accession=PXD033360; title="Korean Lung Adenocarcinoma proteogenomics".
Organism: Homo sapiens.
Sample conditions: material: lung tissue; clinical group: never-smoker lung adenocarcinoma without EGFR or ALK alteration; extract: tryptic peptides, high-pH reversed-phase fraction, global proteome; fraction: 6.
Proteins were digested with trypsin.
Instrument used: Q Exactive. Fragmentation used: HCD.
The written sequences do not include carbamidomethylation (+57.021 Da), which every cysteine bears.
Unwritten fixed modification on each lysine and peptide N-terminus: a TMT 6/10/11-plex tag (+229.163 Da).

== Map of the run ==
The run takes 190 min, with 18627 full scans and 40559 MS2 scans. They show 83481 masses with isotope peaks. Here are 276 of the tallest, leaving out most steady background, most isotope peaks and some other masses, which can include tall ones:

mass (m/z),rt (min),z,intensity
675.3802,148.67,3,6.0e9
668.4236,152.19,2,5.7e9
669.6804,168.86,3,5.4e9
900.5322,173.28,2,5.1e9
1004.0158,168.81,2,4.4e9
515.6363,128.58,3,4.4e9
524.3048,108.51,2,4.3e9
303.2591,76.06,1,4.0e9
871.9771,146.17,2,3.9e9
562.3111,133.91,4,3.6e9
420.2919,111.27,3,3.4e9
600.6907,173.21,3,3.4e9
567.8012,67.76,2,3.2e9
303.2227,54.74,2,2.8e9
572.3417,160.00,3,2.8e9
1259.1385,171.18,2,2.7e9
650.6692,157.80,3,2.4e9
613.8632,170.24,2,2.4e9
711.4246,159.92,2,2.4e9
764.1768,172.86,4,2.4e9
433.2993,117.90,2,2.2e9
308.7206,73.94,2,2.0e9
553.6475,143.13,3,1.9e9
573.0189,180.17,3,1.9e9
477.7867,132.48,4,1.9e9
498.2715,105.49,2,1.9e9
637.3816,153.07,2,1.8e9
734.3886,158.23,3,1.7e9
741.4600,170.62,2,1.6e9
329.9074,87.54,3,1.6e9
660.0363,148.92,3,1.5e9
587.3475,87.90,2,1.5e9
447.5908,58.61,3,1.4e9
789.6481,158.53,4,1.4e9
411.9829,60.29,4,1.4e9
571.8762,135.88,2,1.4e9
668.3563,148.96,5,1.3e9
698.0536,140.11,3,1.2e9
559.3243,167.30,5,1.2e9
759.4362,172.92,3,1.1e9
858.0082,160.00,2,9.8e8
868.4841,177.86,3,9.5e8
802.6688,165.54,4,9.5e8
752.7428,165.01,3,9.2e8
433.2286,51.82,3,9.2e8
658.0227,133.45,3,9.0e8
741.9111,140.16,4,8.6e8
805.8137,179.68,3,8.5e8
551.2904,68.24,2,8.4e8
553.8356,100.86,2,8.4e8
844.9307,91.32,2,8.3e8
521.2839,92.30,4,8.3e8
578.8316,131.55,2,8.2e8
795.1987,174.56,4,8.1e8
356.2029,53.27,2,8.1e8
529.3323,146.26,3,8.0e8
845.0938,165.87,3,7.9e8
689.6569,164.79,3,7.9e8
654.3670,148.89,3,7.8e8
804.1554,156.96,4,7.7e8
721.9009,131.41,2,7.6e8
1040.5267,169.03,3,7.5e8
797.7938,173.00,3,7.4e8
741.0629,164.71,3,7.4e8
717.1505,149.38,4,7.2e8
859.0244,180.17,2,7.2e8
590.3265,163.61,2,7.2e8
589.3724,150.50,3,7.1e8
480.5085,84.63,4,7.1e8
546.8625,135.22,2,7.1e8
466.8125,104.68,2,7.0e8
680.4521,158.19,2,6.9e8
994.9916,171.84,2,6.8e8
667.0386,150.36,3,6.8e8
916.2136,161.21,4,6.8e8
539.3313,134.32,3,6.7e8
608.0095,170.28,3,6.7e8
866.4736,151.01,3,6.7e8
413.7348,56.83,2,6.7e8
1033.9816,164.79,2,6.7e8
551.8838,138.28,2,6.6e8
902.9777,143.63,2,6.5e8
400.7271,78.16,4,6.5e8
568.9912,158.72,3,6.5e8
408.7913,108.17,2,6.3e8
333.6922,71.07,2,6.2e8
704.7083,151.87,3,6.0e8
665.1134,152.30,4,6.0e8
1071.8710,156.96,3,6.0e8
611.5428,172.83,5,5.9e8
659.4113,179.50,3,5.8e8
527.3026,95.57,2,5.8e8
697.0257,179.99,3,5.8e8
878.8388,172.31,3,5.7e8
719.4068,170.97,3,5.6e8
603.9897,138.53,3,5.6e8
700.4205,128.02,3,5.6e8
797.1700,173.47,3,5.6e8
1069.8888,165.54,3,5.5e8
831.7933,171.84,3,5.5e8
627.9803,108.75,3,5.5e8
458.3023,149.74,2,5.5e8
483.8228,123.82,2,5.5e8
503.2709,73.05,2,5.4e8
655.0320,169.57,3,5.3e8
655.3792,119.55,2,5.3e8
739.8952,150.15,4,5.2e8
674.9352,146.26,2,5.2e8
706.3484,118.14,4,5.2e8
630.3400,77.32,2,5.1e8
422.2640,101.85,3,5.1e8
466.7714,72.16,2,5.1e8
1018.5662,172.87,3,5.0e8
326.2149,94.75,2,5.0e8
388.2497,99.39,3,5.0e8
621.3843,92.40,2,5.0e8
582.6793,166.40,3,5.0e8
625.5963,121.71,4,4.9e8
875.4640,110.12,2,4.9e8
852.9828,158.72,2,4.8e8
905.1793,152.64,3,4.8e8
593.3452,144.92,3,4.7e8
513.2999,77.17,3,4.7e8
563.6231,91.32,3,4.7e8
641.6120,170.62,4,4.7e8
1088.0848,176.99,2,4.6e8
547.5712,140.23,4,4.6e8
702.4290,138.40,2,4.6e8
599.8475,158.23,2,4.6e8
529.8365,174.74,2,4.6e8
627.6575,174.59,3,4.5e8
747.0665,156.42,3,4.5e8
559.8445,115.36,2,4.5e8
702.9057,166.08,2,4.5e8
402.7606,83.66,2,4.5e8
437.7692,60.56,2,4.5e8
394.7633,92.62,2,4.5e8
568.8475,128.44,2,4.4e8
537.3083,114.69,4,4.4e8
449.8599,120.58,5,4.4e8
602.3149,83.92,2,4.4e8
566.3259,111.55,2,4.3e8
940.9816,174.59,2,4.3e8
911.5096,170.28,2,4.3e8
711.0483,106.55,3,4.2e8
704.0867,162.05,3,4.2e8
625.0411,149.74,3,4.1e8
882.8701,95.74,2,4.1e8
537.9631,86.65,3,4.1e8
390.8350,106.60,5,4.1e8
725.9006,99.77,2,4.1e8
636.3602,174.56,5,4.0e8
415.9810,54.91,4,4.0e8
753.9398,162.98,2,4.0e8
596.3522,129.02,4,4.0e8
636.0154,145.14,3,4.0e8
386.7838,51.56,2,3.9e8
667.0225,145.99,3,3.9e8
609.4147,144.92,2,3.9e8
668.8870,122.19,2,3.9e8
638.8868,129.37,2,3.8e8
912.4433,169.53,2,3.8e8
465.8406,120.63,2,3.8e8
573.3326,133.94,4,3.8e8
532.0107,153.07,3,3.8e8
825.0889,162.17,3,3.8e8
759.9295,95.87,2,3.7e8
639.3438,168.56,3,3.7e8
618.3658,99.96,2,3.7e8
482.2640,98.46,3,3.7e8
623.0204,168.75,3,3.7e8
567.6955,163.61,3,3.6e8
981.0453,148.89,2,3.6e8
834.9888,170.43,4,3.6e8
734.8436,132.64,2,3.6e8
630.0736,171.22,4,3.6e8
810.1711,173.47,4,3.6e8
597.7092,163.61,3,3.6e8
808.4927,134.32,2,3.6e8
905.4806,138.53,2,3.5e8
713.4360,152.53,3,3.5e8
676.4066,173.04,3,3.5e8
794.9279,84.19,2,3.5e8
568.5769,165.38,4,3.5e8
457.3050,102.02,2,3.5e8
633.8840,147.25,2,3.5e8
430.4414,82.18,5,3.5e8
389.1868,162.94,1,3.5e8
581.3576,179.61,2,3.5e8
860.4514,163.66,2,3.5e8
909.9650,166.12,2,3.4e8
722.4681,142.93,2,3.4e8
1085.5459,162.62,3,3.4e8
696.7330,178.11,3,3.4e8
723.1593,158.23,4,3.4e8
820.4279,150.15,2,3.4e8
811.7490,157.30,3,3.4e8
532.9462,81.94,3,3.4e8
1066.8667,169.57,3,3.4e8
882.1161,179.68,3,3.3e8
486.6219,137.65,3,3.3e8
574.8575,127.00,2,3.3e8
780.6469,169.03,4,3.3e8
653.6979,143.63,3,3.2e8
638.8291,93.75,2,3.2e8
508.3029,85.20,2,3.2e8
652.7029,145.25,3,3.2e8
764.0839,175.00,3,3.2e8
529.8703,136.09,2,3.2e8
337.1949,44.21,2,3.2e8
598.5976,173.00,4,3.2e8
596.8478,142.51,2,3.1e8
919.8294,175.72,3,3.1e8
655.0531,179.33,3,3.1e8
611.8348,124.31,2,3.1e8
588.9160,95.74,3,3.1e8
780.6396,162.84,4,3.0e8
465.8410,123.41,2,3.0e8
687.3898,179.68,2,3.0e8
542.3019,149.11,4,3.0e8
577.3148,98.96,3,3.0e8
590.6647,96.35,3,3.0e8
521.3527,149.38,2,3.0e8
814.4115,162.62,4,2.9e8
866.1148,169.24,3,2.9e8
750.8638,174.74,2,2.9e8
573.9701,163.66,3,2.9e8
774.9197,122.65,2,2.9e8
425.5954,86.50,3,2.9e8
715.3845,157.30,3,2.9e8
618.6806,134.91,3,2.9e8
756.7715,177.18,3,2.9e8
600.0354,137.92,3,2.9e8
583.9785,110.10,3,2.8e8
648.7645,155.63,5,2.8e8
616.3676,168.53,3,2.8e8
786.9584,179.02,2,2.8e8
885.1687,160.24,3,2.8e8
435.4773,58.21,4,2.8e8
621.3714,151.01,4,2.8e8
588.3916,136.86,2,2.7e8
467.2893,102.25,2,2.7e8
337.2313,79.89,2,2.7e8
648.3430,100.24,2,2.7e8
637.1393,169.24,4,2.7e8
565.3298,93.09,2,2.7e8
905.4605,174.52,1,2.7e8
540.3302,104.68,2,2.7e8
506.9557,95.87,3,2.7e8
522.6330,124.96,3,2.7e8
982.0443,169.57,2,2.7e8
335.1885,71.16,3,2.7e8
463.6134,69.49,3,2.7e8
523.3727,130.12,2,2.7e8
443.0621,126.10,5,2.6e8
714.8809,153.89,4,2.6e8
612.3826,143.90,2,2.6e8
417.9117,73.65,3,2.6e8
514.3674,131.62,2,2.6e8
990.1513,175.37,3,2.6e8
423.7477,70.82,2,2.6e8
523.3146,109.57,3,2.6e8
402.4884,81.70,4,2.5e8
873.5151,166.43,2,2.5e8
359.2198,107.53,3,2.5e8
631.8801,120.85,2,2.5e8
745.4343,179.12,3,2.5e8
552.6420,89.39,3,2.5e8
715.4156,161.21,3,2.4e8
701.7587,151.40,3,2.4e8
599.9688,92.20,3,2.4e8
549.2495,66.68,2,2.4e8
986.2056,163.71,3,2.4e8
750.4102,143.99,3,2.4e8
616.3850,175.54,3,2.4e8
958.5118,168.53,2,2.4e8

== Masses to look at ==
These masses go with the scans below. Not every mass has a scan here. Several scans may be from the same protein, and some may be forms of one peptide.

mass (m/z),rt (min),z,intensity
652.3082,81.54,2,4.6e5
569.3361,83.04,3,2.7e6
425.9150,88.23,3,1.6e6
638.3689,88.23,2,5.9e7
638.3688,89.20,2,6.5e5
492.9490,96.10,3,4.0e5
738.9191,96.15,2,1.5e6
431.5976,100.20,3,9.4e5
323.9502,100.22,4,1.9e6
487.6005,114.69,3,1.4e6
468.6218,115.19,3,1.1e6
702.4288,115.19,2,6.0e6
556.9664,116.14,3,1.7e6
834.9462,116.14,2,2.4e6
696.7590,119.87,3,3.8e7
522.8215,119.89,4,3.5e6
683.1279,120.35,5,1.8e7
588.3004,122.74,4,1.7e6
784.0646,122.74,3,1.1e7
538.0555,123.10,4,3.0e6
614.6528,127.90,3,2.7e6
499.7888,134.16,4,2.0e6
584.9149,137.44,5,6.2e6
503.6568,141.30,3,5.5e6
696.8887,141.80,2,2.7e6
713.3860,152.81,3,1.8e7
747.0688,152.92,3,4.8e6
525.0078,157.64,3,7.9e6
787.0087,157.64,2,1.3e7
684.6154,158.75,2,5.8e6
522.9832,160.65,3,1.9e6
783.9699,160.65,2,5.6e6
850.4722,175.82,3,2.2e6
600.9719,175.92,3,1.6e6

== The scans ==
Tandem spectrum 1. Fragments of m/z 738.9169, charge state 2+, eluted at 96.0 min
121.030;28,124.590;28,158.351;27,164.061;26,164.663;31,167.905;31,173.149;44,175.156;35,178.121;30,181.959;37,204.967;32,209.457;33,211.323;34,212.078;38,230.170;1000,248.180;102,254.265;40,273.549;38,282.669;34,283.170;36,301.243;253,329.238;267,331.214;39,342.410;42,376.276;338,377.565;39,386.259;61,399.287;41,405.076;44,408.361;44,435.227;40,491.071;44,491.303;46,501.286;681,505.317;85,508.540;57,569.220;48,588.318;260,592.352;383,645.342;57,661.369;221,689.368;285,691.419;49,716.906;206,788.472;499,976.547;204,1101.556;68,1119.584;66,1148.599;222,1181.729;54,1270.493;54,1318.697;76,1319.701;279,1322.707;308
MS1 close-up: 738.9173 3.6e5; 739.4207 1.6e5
Peptide candidates:
1) VGDSTPVSEK	firm
From: Golgi reassembly-stacking protein 2 (GORASP2, Q9H8Y8)
Peak labels:
- tag ion, 230.170
- a1, 301.243
- b1, 329.238
- y1, 376.276
- b2, 386.259
- b3, 501.286
- y2, 505.317
- b4, 588.318
- y3, 592.352
- a5, 661.369
- b5, 689.368
- y4, 691.419
- y5, 788.472
- y7, 976.547
- b9, 1101.556
- y9, 1148.599

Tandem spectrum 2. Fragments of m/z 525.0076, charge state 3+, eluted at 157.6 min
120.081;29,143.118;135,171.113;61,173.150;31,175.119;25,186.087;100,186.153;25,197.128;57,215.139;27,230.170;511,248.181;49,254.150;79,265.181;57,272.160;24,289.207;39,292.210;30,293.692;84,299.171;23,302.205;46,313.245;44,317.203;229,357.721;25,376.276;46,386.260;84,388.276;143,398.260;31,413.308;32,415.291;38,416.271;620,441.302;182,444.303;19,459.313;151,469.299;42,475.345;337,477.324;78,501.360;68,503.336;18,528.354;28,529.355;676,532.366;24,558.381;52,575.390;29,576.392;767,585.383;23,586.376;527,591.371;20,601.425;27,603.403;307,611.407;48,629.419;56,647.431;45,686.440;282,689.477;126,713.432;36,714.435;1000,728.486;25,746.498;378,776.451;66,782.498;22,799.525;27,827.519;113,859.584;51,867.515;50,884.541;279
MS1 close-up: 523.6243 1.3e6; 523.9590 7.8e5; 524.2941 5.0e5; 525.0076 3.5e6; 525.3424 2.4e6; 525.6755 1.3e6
Peptide candidates:
1) SVLGQLGITKV	firm
From: Alpha-1-antitrypsin (SERPINA1, P01009)
Peak labels:
- int. LG-CO, 143.118
- int. LG, 171.113
- int. GQ, 186.087
- int. IT-H2O, 197.128
- int. IT, 215.139
- tag ion, 230.170
- int. GIT-H2O, 254.150
- int. GIT, 272.160
- a1, 289.207
- int. LGQ, 299.171
- b1, 317.203
- a2, 388.276
- b2-H2O, 398.260
- b2, 416.271
- int. TK-H2O, 441.302
- int. TK, 459.313
- y2, 475.345
- a3, 501.360
- b3, 529.355
- y3-H2O, 558.381
- y3, 576.392
- b4, 586.376
- int. GITK, 629.419
- a5, 686.440
- y4, 689.477
- b5, 714.435
- y5-H2O, 728.486
- y5, 746.498
- a6, 799.525
- b6, 827.519
- y6, 859.584
- b7-NH3, 867.515
- b7, 884.541

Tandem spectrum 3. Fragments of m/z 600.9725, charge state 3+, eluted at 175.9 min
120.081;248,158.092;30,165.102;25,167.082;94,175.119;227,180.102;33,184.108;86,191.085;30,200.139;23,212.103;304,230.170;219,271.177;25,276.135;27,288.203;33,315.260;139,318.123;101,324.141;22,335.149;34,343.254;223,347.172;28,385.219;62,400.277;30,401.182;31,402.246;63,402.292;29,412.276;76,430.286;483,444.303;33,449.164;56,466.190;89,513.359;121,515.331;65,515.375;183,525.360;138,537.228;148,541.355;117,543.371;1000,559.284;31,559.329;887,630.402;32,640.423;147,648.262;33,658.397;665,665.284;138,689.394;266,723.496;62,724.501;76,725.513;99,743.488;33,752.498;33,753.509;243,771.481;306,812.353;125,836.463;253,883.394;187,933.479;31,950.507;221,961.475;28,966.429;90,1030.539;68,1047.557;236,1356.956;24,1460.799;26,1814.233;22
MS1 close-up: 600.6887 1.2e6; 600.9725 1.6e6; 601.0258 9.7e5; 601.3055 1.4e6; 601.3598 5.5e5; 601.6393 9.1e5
Peptide candidates:
1) ITDVIM(ox)AFQAMCR	firm
From: Myosin-11 (MYH11, P35749)
Peak labels:
- imm(F), 120.081
- y1-NH3, 158.092
- y1, 175.119
- tag ion, 230.170
- int. FQ, 276.135
- a1, 315.260
- y2-NH3, 318.123
- y2, 335.149
- b1, 343.254
- int. AFQ, 347.172
- b2, 444.303
- y3-NH3, 449.164
- y3, 466.190
- y4, 537.228
- b3, 559.329
- a4, 630.402
- y5-NH3, 648.262
- b4, 658.397
- y5, 665.284
- a5, 743.488
- b5, 771.481
- y6, 812.353
- y7, 883.394
- y8-CH4SO, 966.429
Likely co-fragmented peptide: ISLPLPNFSSLNLR (3+), giving y2 288.203, y3 402.246, b2 430.286, y4 515.331, b3 543.371, b4 640.423, y6 689.394, b5 753.509, y7 836.463, y8 950.507, y9 1047.557

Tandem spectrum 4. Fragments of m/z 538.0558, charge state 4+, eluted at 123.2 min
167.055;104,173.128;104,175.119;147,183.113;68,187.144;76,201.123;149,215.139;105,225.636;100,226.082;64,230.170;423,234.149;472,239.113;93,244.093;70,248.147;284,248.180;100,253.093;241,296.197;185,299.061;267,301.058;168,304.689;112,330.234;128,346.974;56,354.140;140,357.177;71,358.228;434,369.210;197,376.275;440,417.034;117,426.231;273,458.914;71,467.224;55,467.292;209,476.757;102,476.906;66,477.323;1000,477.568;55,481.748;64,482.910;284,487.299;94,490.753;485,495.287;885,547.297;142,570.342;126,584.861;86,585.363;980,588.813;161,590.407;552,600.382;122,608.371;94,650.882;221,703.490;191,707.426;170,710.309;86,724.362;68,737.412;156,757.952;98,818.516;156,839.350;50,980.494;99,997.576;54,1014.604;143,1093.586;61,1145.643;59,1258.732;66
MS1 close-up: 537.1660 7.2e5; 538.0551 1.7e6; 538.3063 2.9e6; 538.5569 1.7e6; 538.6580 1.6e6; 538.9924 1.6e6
Peptide candidates:
1) QHLENELTHDIITK	firm
From: Alpha-1-antitrypsin (SERPINA1, P01009)
Peak labels:
- int. LT-CO, 187.144
- int. LT, 215.139
- int. EN-H2O, 226.082
- tag ion, 230.170
- int. TH, 239.113
- int. EN, 244.093
- b2++, 248.147
- int. HD, 253.093
- b3++, 304.689
- a1, 330.234
- int. THD, 354.140
- int. LEN, 357.177
- b1, 358.228
- b4++, 369.210
- y1, 376.275
- b5++, 426.231
- int. LTHD, 467.224
- a2, 467.292
- y2, 477.323
- b6-H2O++, 481.748
- b10+++, 482.910
- b6++, 490.753
- b2, 495.287
- b7++, 547.297
- y8++, 585.363
- b8-H2O++, 588.813
- y3, 590.407
- b3, 608.371
- y4, 703.490
- b4, 737.412
- y5, 818.516
- b6, 980.494
- b7, 1093.586

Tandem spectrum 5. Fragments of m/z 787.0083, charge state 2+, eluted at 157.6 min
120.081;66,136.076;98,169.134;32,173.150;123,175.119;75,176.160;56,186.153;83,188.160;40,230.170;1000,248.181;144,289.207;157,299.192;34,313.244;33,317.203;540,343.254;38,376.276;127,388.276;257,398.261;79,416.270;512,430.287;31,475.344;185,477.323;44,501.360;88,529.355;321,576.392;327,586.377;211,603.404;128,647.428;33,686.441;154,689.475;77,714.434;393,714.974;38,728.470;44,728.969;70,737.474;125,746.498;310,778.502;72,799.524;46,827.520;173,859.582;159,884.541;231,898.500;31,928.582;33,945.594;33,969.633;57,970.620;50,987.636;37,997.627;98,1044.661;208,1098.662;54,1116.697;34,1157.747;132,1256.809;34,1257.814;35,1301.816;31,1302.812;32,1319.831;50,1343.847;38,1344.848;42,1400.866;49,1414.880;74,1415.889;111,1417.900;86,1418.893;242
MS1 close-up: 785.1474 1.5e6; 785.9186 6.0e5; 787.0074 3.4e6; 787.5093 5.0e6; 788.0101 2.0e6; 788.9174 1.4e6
Same neutral mass as scan 2, in a different charge state and at about the same time. Recurring here: scan 2's b5, b6, b7, y2, y3, y4, y5 and y6.
Peptide candidates:
1) SVLGQLGITKV	firm
From: Alpha-1-antitrypsin (SERPINA1, P01009)
Peak labels:
- tag ion, 230.170
- a1, 289.207
- b1, 317.203
- a2, 388.276
- b2-H2O, 398.261
- b2, 416.270
- y2, 475.344
- a3, 501.360
- b3, 529.355
- y3, 576.392
- b4, 586.377
- a5, 686.441
- y4, 689.475
- b5, 714.434
- b10++, 728.470
- b10++ M+1, 728.969
- y5, 746.498
- precursor-NH3++, 778.502
- a6, 799.524
- b6, 827.520
- y6, 859.582
- b7, 884.541
- y7-H2O, 969.633
- y7-NH3, 970.620
- y7, 987.636
- b8, 997.627
- y8, 1044.661
- y9, 1157.747
- y10, 1256.809
- y10 M+1, 1257.814

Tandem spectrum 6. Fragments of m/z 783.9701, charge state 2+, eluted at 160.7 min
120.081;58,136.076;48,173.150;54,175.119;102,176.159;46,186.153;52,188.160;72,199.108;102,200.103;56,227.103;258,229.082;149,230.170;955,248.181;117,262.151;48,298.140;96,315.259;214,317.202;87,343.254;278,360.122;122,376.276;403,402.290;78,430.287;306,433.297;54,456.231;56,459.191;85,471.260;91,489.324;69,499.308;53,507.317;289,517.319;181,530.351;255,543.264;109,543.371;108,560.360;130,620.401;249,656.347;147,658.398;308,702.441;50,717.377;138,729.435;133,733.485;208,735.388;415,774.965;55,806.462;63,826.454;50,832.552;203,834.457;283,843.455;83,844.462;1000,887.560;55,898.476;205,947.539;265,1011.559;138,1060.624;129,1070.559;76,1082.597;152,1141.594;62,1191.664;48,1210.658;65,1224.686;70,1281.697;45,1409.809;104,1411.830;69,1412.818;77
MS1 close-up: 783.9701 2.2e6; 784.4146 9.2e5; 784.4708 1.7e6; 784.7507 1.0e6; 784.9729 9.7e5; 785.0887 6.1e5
Peptide candidates:
1) LSSW(diox)VLLMK	good
From: Alpha-1-antitrypsin (SERPINA1, P01009)
Peak labels:
- tag ion, 230.170
- a1, 315.259
- b1, 343.254
- y1, 376.276
- a2, 402.290
- b2, 430.287
- a3, 489.324
- b3-H2O, 499.308
- y2, 507.317
- b3, 517.319
- y3, 620.401
- b4-H2O, 717.377
- y4, 733.485
- b4, 735.388
- precursor-H2O++, 774.965
- a5, 806.462
- y5, 832.552
- b5, 834.457
- b6, 947.539
- b7, 1060.624
- b8, 1191.664
- y8, 1224.686

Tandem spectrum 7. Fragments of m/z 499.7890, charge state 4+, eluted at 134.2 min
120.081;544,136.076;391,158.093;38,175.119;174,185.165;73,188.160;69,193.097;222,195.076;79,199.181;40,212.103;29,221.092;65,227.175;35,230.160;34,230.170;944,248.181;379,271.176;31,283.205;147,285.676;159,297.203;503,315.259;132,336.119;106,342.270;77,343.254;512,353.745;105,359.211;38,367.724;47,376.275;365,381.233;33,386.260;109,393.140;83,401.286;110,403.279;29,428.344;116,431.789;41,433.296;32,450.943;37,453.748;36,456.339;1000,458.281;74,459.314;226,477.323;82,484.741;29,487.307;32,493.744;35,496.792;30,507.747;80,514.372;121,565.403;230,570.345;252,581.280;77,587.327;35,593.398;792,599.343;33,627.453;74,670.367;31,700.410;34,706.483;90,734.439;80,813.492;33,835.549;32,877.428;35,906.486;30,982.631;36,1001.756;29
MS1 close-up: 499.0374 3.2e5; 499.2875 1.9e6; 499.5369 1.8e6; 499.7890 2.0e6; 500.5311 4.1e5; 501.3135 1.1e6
Peptide candidates:
1) LLHIVGYGDFQM(ox)K at M+1	good
From: Pre-rRNA-processing protein TSR1 homolog (TSR1, Q2NL82)
Peak labels:
- imm(F), 120.081
- imm(Y), 136.076
- int. GY-CO, 193.097
- int. GY, 221.092
- tag ion, 230.170
- b3++, 297.203
- a1, 315.259
- int. YGD, 336.119
- b1, 343.254
- b4++, 353.745
- y1, 376.275
- int. GYGD, 393.140
- b5++, 403.279
- a2, 428.344
- b6++, 431.789
- b2, 456.339
- y2-CH4SO, 459.314
- a3, 565.403
- b3, 593.398
- b9++, 599.343
- b4, 706.483
- y4-CH4SO, 734.439
- y6-CH4SO, 906.486

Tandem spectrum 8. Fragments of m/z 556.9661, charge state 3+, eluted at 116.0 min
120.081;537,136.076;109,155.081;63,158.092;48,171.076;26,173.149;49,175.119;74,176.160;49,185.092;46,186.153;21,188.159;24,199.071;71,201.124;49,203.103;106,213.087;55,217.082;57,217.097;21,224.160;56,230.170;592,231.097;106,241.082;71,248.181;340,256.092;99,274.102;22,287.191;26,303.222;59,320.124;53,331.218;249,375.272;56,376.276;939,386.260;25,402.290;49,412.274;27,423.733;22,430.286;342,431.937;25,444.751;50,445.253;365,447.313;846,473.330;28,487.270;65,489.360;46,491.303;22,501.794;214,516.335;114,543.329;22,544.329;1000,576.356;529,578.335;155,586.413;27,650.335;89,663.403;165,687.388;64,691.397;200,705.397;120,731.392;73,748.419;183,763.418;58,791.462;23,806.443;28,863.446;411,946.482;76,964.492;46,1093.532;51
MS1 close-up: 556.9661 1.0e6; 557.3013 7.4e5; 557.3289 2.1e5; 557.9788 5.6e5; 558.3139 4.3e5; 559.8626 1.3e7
Peptide candidates:
1) TVNFGDTEEAK	firm
From: Alpha-1-antitrypsin (SERPINA1, P01009)
Peak labels:
- imm(F), 120.081
- int. DT-H2O, 199.071
- int. TE-CO, 203.103
- int. TE-H2O, 213.087
- int. DT, 217.082
- y2++, 224.160
- tag ion, 230.170
- int. TE, 231.097
- int. GDT-H2O, 256.092
- int. GDT, 274.102
- a1, 303.222
- int. FGD, 320.124
- b1, 331.218
- y1, 376.276
- a2, 402.290
- b2-H2O, 412.274
- b2, 430.286
- y2, 447.313
- a3, 516.335
- b3, 544.329
- y3, 576.356
- a4, 663.403
- y4-H2O, 687.388
- b4, 691.397
- y4, 705.397
- b5-NH3, 731.392
- b5, 748.419
- y5, 806.443
- b6, 863.446
- b7-H2O, 946.482
- b7, 964.492
- b8, 1093.532

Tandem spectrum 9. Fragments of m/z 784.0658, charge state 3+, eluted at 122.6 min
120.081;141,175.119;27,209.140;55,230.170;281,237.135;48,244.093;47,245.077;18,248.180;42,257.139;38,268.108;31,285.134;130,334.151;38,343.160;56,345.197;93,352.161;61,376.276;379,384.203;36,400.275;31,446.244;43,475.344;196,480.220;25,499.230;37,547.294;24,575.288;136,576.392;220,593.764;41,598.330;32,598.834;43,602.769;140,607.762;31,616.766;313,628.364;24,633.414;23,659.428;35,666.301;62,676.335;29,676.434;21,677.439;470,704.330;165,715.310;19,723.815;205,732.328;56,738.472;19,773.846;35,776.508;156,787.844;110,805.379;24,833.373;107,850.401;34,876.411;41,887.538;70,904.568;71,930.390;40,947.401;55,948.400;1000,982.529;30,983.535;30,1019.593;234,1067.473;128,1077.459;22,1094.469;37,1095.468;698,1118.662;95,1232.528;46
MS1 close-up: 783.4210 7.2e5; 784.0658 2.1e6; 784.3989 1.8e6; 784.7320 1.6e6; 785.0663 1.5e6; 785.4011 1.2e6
Peptide candidates:
1) DTEEEDFHVDQVTTVK	firm
From: Alpha-1-antitrypsin (SERPINA1, P01009)
Peak labels:
- imm(F), 120.081
- int. HV-CO, 209.140
- tag ion, 230.170
- int. HV, 237.135
- int. DQ, 244.093
- int. ED, 245.077
- int. FH-CO, 257.139
- int. FH, 285.134
- int. VDQ, 343.160
- b1, 345.197
- int. HVD, 352.161
- y1, 376.276
- int. FHV, 384.203
- b2, 446.244
- y2, 475.344
- int. HVDQ, 480.220
- int. DFHV, 499.230
- a3, 547.294
- b3, 575.288
- y3, 576.392
- b8-H2O++, 607.762
- b8++, 616.766
- y9++, 628.364
- y4-H2O, 659.428
- b9++, 666.301
- a4, 676.335
- y4, 677.439
- b4, 704.330
- b10++, 723.815
- y5, 776.508
- b11++, 787.844
- a5, 805.379
- b5, 833.373
- y6-NH3, 887.538
- y6, 904.568
- b6-H2O, 930.390
- b6, 948.400
- y7, 1019.593
- a7, 1067.473
- b7-H2O, 1077.459
- b7, 1095.468
- y8, 1118.662
- b8, 1232.528

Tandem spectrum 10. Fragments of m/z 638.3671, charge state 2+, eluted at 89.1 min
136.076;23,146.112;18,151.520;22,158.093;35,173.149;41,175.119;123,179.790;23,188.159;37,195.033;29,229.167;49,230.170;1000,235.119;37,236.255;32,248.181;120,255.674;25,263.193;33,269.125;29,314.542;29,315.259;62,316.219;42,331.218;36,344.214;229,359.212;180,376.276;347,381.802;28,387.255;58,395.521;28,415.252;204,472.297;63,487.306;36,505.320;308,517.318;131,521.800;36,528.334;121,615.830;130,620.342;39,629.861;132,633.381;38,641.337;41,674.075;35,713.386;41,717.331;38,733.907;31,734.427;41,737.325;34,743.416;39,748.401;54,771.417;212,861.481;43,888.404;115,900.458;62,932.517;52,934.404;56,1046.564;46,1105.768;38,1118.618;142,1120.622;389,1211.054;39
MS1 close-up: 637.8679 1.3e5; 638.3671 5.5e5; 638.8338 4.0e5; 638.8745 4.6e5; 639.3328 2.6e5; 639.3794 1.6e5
Peptide candidates:
1) NALQDEK	firm
From: Myosin-11 (MYH11, P35749)
Peak labels:
- tag ion, 230.170
- a1, 316.219
- b1, 344.214
- y1, 376.276
- a2, 387.255
- b2, 415.252
- y2-H2O, 487.306
- y2, 505.320
- b3, 528.334
- y3, 620.342
- precursor-NH3++, 629.861
- y4, 748.401
- b5, 771.417
- y5, 861.481
- b6, 900.458
- y6, 932.517

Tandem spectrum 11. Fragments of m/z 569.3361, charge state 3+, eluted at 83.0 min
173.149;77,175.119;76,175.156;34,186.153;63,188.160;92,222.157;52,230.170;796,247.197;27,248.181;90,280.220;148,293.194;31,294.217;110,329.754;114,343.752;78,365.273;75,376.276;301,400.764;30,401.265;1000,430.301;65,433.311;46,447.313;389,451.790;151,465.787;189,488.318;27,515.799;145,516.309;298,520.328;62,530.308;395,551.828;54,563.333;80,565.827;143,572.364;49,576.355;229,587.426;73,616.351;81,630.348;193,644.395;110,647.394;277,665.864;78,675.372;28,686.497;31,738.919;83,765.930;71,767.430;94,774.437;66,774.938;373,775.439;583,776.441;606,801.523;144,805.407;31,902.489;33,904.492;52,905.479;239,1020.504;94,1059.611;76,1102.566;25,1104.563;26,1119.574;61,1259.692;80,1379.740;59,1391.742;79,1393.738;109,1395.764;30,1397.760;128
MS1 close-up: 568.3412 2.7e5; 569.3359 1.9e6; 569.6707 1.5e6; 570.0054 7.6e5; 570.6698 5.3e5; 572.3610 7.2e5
Peptide candidates:
1) KVDEEAEAK	firm
From: Pre-rRNA-processing protein TSR1 homolog (TSR1, Q2NL82)
Peak labels:
- tag ion, 230.170
- b1++, 294.217
- b2++, 343.752
- y1, 376.276
- b3++, 401.265
- y2, 447.313
- b4++, 465.787
- b5++, 530.308
- precursor-H2O+++, 563.333
- b6++, 565.827
- y3, 576.355
- b1, 587.426
- b7++, 630.348
- y4, 647.394
- b8++, 665.864
- b2, 686.497
- y5, 776.441
- b3, 801.523
- y6, 905.479
- y7, 1020.504
- b5, 1059.611
- y8, 1119.574
- b7, 1259.692

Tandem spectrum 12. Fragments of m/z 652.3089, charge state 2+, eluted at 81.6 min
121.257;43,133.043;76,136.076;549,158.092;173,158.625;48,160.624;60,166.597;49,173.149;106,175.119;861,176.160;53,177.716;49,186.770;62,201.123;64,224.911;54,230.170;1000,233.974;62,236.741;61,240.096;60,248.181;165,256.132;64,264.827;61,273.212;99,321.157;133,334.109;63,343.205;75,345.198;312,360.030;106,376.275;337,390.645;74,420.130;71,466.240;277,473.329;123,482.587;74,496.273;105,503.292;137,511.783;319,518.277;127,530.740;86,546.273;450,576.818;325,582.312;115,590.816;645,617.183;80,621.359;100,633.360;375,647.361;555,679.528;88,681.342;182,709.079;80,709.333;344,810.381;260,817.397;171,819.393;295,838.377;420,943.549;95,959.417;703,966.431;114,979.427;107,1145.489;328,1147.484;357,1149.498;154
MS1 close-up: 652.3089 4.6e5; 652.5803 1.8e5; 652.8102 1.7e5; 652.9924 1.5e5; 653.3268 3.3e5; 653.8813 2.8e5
Peptide candidates:
1) DGGSYEQYR	firm
From: Extracellular sulfatase Sulf-2 (SULF2, Q8IWU5)
Peak labels:
- imm(Y), 136.076
- y1-NH3, 158.092
- y1, 175.119
- tag ion, 230.170
- y2-NH3, 321.157
- b1, 345.198
- y3, 466.240
- a4, 518.277
- b4, 546.273
- a5, 681.342
- b5, 709.333
- a6, 810.381
- b6, 838.377
- y8, 959.417
- b7, 966.431

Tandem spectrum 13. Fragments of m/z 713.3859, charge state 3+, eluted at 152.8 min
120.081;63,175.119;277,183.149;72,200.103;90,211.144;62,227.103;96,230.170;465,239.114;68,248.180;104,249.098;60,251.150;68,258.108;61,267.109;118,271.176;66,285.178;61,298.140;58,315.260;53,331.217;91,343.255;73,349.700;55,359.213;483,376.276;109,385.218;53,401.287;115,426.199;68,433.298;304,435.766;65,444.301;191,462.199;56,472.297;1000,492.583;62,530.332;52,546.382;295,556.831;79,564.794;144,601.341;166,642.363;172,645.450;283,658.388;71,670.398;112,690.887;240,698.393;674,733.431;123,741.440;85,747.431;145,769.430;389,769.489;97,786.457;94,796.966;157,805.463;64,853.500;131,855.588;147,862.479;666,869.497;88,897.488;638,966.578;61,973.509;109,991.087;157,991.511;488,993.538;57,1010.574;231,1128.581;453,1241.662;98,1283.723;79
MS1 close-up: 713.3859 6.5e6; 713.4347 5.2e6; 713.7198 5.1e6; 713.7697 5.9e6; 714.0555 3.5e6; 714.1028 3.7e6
Peptide candidates:
1) EIPEAQIHEGFQELLR	firm
From: Alpha-1-antitrypsin (SERPINA1, P01009)
Peak labels:
- imm(F), 120.081
- y1, 175.119
- int. IP-CO, 183.149
- int. AQ, 200.103
- int. IP, 211.144
- int. PE, 227.103
- tag ion, 230.170
- int. HE-CO, 239.114
- int. HE-H2O, 249.098
- int. IH, 251.150
- int. QE, 258.108
- int. HE, 267.109
- y2-NH3, 271.176
- int. PEA, 298.140
- a1, 331.217
- b1, 359.213
- y3, 401.287
- int. PEAQ, 426.199
- a2, 444.301
- int. EGFQ, 462.199
- b2, 472.297
- y4, 530.332
- y9++, 564.794
- y5, 658.388
- a4, 670.398
- b4, 698.393
- a5, 741.440
- b5, 769.430
- y6, 805.463
- y7, 862.479
- a6, 869.497
- b6, 897.488
- y8-H2O, 973.509
- b7-NH3, 993.538
- b7, 1010.574
- y9, 1128.581
- y10, 1241.662

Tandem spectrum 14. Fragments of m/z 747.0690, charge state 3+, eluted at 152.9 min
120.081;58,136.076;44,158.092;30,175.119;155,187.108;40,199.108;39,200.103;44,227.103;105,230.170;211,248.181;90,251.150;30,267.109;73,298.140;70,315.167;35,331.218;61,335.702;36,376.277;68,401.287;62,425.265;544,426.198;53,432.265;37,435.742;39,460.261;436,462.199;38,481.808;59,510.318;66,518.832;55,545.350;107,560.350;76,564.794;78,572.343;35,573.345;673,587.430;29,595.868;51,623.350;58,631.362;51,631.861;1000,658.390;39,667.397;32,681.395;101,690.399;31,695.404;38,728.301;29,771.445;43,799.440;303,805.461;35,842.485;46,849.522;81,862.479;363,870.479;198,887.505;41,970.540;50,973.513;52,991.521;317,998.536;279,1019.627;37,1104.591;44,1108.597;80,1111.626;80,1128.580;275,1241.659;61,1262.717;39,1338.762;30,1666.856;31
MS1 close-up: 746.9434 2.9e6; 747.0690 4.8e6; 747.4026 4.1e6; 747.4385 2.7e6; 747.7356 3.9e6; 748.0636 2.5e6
Relative to scan 13, this peptide measures about 101.05 Da heavier. Shared peaks include scan 13's y1, y3, y5, y6, y7, y9, y9++ and y10. Shifted by that mass: scan 13's b1 to 460.261 (b2 here), b2 to 573.345 (b3 here), b4 to 799.440 (b5 here), b5 to 870.479 (b6 here), b6 to 998.536 (b7 here).
Peptide candidates:
1) TEIPEAQIHEGFQELLR	firm
From: Alpha-1-antitrypsin (SERPINA1, P01009)
Peak labels:
- imm(F), 120.081
- y1-NH3, 158.092
- y1, 175.119
- int. PE-CO, 199.108
- int. AQ, 200.103
- int. PE, 227.103
- tag ion, 230.170
- int. IH, 251.150
- int. HE, 267.109
- int. PEA, 298.140
- b1, 331.218
- y3, 401.287
- int. PEAQ, 426.198
- a2, 432.265
- b2, 460.261
- int. EGFQ, 462.199
- a3, 545.350
- y9++, 564.794
- b3, 573.345
- y5, 658.390
- a5, 771.445
- b5, 799.440
- y6, 805.461
- a6, 842.485
- y7, 862.479
- b6, 870.479
- a7, 970.540
- y8-H2O, 973.513
- y8, 991.521
- b7, 998.536
- b8, 1111.626
- y9, 1128.580
- y10, 1241.659
- y14, 1666.856

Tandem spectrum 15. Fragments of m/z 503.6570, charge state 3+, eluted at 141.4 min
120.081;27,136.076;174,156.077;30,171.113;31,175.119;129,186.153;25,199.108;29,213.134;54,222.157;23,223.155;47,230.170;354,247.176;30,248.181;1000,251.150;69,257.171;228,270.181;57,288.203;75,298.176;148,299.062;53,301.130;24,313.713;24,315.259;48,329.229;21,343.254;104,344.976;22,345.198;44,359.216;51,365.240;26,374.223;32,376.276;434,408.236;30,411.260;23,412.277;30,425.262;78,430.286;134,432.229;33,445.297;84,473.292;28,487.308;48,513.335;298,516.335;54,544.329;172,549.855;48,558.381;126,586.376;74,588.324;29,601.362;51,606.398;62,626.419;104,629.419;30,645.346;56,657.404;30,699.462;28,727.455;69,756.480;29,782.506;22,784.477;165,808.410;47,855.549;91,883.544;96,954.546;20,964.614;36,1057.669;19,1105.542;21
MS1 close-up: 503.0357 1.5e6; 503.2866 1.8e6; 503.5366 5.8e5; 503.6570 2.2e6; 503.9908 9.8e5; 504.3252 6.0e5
Peptide candidates:
1) DLALQLLHK	good
From: Apoptosis-enhancing nuclease (AEN, Q8WTP8)
Peak labels:
- tag ion, 230.170
- y2++, 257.171
- y3++, 313.713
- b1, 345.198
- y1, 376.276
- a2, 430.286
- y2, 513.335
- y3, 626.419
- a6, 855.549
- b6, 883.544

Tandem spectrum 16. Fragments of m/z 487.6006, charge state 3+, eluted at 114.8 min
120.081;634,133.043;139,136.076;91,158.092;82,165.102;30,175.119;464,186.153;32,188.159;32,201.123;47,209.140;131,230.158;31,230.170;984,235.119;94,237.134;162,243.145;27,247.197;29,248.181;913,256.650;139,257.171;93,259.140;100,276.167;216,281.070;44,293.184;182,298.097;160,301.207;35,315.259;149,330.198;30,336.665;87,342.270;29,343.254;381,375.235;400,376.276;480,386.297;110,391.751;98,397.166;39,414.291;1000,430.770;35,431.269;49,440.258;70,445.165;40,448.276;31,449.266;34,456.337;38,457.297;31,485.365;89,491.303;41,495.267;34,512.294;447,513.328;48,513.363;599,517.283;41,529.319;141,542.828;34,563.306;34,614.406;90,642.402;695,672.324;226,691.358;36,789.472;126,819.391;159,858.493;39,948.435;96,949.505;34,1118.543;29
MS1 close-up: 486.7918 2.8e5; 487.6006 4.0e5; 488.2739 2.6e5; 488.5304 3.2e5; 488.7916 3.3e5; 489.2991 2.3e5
Peptide candidates:
1) IAVEFCHVTR	firm
From: Vacuolar protein sorting-associated protein 53 homolog (VPS53, Q5VIR6)
Peak labels:
- imm(F), 120.081
- imm(C(cam)), 133.043
- y1-NH3, 158.092
- y1, 175.119
- int. VT, 201.123
- int. HV-CO, 209.140
- tag ion, 230.170
- int. HV, 237.134
- y4++, 256.650
- y2-NH3, 259.140
- y2, 276.167
- int. CH, 298.097
- a1, 315.259
- y5++, 336.665
- b1, 343.254
- y3, 375.235
- a2, 386.297
- int. CHV, 397.166
- b2, 414.291
- int. FCH, 445.165
- a3, 485.365
- y4-NH3, 495.267
- y4, 512.294
- b3, 513.363
- a4, 614.406
- b4, 642.402
- y5, 672.324
- b5, 789.472
- y6, 819.391
- y7, 948.435
- b6, 949.505
- y9, 1118.543

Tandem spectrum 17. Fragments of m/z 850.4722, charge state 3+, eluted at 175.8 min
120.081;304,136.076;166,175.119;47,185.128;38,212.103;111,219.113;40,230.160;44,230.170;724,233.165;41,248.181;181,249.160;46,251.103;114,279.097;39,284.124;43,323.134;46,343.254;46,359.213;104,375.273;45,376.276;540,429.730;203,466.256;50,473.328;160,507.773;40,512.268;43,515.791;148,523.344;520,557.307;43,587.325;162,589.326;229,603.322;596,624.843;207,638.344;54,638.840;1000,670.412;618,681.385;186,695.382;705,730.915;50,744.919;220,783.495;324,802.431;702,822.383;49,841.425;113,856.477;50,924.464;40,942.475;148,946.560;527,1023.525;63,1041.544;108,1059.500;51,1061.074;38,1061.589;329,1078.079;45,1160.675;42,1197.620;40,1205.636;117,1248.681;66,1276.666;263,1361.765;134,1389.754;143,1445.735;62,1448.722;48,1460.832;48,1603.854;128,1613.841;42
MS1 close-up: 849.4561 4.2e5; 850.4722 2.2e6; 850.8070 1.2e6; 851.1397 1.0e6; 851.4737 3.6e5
Peptide candidates:
1) ELDRDTVFALVN(deam)YIFFK	firm
From: Alpha-1-antitrypsin (SERPINA1, P01009)
Peak labels:
- imm(F), 120.081
- imm(Y), 136.076
- int. AL, 185.128
- int. FA, 219.113
- tag ion, 230.170
- int. N(deam)Y-CO, 251.103
- int. N(deam)Y, 279.097
- b1, 359.213
- y1, 376.276
- b5++, 429.730
- y2, 523.344
- b3, 587.325
- b8++, 603.322
- b9++, 638.840
- y3, 670.412
- b10++, 695.382
- b11++, 744.919
- y4, 783.495
- b12++, 802.431
- b5-NH3, 841.425
- b6-NH3, 942.475
- y5, 946.560
- b7-NH3, 1041.544
- y6, 1061.589
- b8, 1205.636
- a9, 1248.681
- b9, 1276.666
- a10, 1361.765
- b10, 1389.754
- b12, 1603.854

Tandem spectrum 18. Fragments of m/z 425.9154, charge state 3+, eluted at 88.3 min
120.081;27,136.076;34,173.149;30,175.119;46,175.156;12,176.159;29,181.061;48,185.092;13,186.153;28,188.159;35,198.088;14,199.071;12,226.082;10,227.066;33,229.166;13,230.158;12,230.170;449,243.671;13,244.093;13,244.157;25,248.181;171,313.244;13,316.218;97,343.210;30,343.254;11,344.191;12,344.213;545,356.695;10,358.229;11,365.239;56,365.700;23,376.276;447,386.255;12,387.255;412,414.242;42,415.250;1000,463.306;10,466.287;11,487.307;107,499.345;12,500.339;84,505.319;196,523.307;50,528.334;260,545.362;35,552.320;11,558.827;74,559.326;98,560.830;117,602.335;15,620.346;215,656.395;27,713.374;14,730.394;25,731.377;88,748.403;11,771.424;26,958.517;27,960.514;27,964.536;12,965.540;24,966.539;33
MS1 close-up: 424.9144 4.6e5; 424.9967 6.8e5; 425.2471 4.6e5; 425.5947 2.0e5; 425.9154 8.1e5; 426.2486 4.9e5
Same neutral mass as scan 10, at another charge. Recurring here: scan 10's b1, b2, b3, b5, y1, y2, y3 and y4.
Peptide candidates:
1) NALQDEK	firm
From: Myosin-11 (MYH11, P35749)
Peak labels:
- tag ion, 230.170
- int. QD, 244.093
- y2-H2O++, 244.157
- a1, 316.218
- b1, 344.213
- y4-H2O++, 365.700
- y1, 376.276
- a2, 387.255
- b2, 415.250
- y2-H2O, 487.307
- a3, 500.339
- y2, 505.319
- b3, 528.334
- y3-H2O, 602.335
- y3, 620.346
- b4, 656.395
- y4-H2O, 730.394
- y4-NH3, 731.377
- y4, 748.403
- b5, 771.424

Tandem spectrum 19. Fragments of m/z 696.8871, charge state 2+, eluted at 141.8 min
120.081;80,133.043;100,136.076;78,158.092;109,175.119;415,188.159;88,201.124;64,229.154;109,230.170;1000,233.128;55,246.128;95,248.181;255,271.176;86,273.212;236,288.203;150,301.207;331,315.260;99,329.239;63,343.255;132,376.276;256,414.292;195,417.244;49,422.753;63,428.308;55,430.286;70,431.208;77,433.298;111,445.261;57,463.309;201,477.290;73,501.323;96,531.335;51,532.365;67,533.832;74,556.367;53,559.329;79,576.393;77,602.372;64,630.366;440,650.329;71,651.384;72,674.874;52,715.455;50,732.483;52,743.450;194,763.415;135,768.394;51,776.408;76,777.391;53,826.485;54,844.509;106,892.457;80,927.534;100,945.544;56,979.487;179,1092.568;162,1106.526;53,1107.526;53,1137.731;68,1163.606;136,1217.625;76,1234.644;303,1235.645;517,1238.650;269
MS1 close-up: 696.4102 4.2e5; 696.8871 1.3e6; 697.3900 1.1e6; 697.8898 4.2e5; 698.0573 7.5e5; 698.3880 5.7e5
Peptide candidates:
1) ALSELTTCLR	firm
From: Stromal interaction molecule 2 (STIM2, Q9P246)
Peak labels:
- imm(C(cam)), 133.043
- y1-NH3, 158.092
- y1, 175.119
- tag ion, 230.170
- y2-NH3, 271.176
- a1, 273.212
- y2, 288.203
- b1, 301.207
- b2, 414.292
- y3-NH3, 431.208
- b3, 501.323
- a4, 602.372
- b4, 630.366
- y5, 650.329
- a5, 715.455
- b5, 743.450
- y6, 763.415
- b6-H2O, 826.485
- y7, 892.457
- b7-H2O, 927.534
- b7, 945.544
- y8, 979.487
- y9, 1092.568

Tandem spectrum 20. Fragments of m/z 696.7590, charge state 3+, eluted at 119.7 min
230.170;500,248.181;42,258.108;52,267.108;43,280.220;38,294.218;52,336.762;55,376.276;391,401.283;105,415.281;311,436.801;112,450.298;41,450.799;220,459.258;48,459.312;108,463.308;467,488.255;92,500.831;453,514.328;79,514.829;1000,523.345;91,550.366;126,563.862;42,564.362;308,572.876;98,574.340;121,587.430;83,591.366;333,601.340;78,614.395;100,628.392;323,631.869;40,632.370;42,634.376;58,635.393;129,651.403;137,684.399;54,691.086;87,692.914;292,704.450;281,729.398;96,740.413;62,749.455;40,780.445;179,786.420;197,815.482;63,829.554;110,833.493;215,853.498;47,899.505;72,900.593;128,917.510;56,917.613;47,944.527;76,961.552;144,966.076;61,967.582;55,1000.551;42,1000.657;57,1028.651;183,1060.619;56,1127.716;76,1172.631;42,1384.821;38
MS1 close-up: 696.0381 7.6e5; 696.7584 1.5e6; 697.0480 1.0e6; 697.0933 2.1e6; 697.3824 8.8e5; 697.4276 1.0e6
Peptide candidates:
1) KLEAQVQELQSK	firm
From: Myosin-11 (MYH11, P35749)
Peak labels:
- tag ion, 230.170
- int. QE, 258.108
- b1++, 294.218
- y1, 376.276
- b3++, 415.281
- b4++, 450.799
- y2, 463.308
- b5++, 514.829
- b6++, 564.362
- y3-NH3, 574.340
- b1, 587.430
- y3, 591.366
- b7++, 628.392
- b8-NH3++, 684.399
- precursor-NH3+++, 691.086
- b8++, 692.914
- y4, 704.450
- b9++, 749.455
- y5-H2O, 815.482
- b3, 829.554
- y5, 833.493
- b4, 900.593
- y6-NH3, 944.527
- y6, 961.552
- a5, 1000.657
- b5, 1028.651
- y7, 1060.619
- b6, 1127.716
- b8, 1384.821

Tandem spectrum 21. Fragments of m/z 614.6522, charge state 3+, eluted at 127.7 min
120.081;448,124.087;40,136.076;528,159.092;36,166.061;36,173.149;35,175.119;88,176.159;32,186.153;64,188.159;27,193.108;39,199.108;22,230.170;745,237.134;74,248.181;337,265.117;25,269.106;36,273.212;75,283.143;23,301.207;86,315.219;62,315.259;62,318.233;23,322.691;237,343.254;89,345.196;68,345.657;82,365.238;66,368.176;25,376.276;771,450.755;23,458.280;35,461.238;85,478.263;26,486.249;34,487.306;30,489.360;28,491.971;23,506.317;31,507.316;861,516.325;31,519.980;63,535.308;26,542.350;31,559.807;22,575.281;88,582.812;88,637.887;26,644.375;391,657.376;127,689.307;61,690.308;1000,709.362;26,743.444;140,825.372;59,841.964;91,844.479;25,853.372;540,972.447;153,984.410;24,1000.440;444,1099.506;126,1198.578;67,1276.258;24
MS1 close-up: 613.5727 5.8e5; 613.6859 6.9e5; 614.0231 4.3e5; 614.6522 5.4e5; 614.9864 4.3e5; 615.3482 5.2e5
Peptide candidates:
1) ACNDYFVVHMK	firm
From: Protein S100-A10 (S100A10, P60903)
Peak labels:
- imm(F), 120.081
- imm(Y), 136.076
- tag ion, 230.170
- int. VH, 237.134
- int. HM, 269.106
- a1, 273.212
- b1, 301.207
- y3++, 322.691
- int. VHM, 368.176
- y1, 376.276
- b2, 461.238
- y2, 507.316
- b3, 575.281
- y3, 644.375
- b4, 690.308
- y4, 743.444
- a5, 825.372
- b5, 853.372
- a6, 972.447
- b6, 1000.440
- b7, 1099.506
- b8, 1198.578

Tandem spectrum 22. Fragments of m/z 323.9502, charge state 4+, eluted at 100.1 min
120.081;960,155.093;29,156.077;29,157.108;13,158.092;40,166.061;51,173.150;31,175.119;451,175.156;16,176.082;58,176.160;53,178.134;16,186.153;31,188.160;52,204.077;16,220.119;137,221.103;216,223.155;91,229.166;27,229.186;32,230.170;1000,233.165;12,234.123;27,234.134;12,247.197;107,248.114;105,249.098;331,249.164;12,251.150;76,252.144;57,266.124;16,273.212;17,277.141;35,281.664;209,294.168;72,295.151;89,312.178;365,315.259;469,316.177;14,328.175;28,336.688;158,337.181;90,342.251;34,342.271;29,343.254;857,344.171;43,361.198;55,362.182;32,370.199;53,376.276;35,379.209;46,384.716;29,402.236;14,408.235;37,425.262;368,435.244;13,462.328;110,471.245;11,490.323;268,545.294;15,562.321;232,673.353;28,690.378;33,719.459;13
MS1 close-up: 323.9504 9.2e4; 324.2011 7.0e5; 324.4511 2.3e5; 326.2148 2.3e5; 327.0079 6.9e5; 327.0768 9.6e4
Peptide candidates:
1) LFLQHIHR	firm
From: Rho GTPase-activating protein 35 (ARHGAP35, Q9NRY4)
Peak labels:
- imm(F), 120.081
- y1-H2O, 157.108
- y1-NH3, 158.092
- y1, 175.119
- int. HI-CO, 223.155
- tag ion, 230.170
- int. HI, 251.150
- int. QH, 266.124
- y4++, 281.664
- y2-H2O, 294.168
- y2-NH3, 295.151
- y2, 312.178
- a1, 315.259
- y5-NH3++, 337.181
- b1, 343.254
- int. LQH, 379.209
- y6++, 402.236
- y3-NH3, 408.235
- y3, 425.262
- a2, 462.328
- b2, 490.323
- y4-NH3, 545.294
- y4, 562.321
- y5-NH3, 673.353
- y5, 690.378

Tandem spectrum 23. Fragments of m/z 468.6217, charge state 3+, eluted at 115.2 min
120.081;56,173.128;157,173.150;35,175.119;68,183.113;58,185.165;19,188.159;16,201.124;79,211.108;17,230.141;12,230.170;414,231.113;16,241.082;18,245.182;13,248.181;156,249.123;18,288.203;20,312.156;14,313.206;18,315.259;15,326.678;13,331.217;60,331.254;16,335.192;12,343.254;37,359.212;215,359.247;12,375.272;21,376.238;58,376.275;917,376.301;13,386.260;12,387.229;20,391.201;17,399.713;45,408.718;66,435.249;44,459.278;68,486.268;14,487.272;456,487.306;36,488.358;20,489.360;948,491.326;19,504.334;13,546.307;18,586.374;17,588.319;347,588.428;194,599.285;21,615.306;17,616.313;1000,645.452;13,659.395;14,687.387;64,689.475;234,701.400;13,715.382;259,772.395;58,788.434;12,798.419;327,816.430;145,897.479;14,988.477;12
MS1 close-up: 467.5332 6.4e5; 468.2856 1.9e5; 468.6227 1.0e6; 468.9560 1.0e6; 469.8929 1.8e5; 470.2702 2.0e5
Peptide candidates:
1) EQEVTVLK	firm
From: Myosin-11 (MYH11, P35749)
Peak labels:
- int. VT-CO, 173.128
- int. VT-H2O, 183.113
- int. VT, 201.124
- tag ion, 230.170
- y2++, 245.182
- a1, 331.217
- b1, 359.212
- y1-NH3, 359.247
- y1, 376.275
- y5-NH3++, 386.260
- a2, 459.278
- b2, 487.272
- y2, 489.360
- a3, 588.319
- y3, 588.428
- b3-NH3, 599.285
- b3, 616.313
- a4, 687.387
- y4, 689.475
- b4, 715.382
- a5, 788.434
- b5-H2O, 798.419
- b5, 816.430
- b6-H2O, 897.479

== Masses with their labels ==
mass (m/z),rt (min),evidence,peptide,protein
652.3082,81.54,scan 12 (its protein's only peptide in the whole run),DGGSYEQYR,SULF2 (rests on one peptide)
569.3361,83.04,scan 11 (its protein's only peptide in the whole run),KVDEEAEAK,TSR1 (rests on one peptide)
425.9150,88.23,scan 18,NALQDEK,MYH11
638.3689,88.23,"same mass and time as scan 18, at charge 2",NALQDEK,MYH11
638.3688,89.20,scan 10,NALQDEK,MYH11
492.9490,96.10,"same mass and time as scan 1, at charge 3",VGDSTPVSEK,GORASP2
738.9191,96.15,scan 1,VGDSTPVSEK,GORASP2
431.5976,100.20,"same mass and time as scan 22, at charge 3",LFLQHIHR,ARHGAP35
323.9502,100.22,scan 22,LFLQHIHR,ARHGAP35
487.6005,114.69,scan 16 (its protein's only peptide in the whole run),IAVEFCHVTR,VPS53 (rests on one peptide)
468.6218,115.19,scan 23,EQEVTVLK,MYH11
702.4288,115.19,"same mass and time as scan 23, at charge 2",EQEVTVLK,MYH11
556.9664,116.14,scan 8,TVNFGDTEEAK,SERPINA1
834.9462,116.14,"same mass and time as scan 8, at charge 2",TVNFGDTEEAK,SERPINA1
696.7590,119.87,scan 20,KLEAQVQELQSK,MYH11
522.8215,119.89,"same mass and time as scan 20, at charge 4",KLEAQVQELQSK,MYH11
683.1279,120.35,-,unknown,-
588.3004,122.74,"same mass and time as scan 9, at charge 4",DTEEEDFHVDQVTTVK,SERPINA1
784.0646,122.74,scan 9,DTEEEDFHVDQVTTVK,SERPINA1
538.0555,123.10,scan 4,QHLENELTHDIITK,SERPINA1
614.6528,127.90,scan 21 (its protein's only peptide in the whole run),ACNDYFVVHMK,S100A10 (rests on one peptide)
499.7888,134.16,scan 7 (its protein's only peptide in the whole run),LLHIVGYGDFQM(ox)K at M+1,TSR1 (rests on one peptide)
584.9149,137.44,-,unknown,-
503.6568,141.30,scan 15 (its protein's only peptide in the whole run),DLALQLLHK,AEN (rests on one peptide)
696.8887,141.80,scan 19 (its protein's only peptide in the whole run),ALSELTTCLR,STIM2 (rests on one peptide)
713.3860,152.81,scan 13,EIPEAQIHEGFQELLR,SERPINA1
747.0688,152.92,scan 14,TEIPEAQIHEGFQELLR,SERPINA1
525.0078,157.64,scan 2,SVLGQLGITKV,SERPINA1
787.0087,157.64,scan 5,SVLGQLGITKV,SERPINA1
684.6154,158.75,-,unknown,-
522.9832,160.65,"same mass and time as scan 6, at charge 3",LSSW(diox)VLLMK,SERPINA1
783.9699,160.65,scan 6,LSSW(diox)VLLMK,SERPINA1
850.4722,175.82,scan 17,ELDRDTVFALVN(deam)YIFFK,SERPINA1
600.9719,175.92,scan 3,ITDVIM(ox)AFQAMCR,MYH11

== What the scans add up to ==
- Scans 2, 4, 5, 6, 8, 9, 13, 14 and 17: 8 peptides of Alpha-1-antitrypsin (SERPINA1, P01009). These scans cover residues 109-125, 168-178, 199-215, 226-241, 259-267, 285-298 and 325-335 of its 418 residues.
- Scans 3, 10, 18, 20 and 23: 4 peptides of Myosin-11 (MYH11, P35749). These scans cover residues 786-798, 1173-1180, 1256-1267 and 1725-1731 of its 1972 residues.
- Scans 7 and 11: 2 peptides of Pre-rRNA-processing protein TSR1 homolog (TSR1, Q2NL82). These scans cover residues 288-300 and 462-470 of its 804 residues.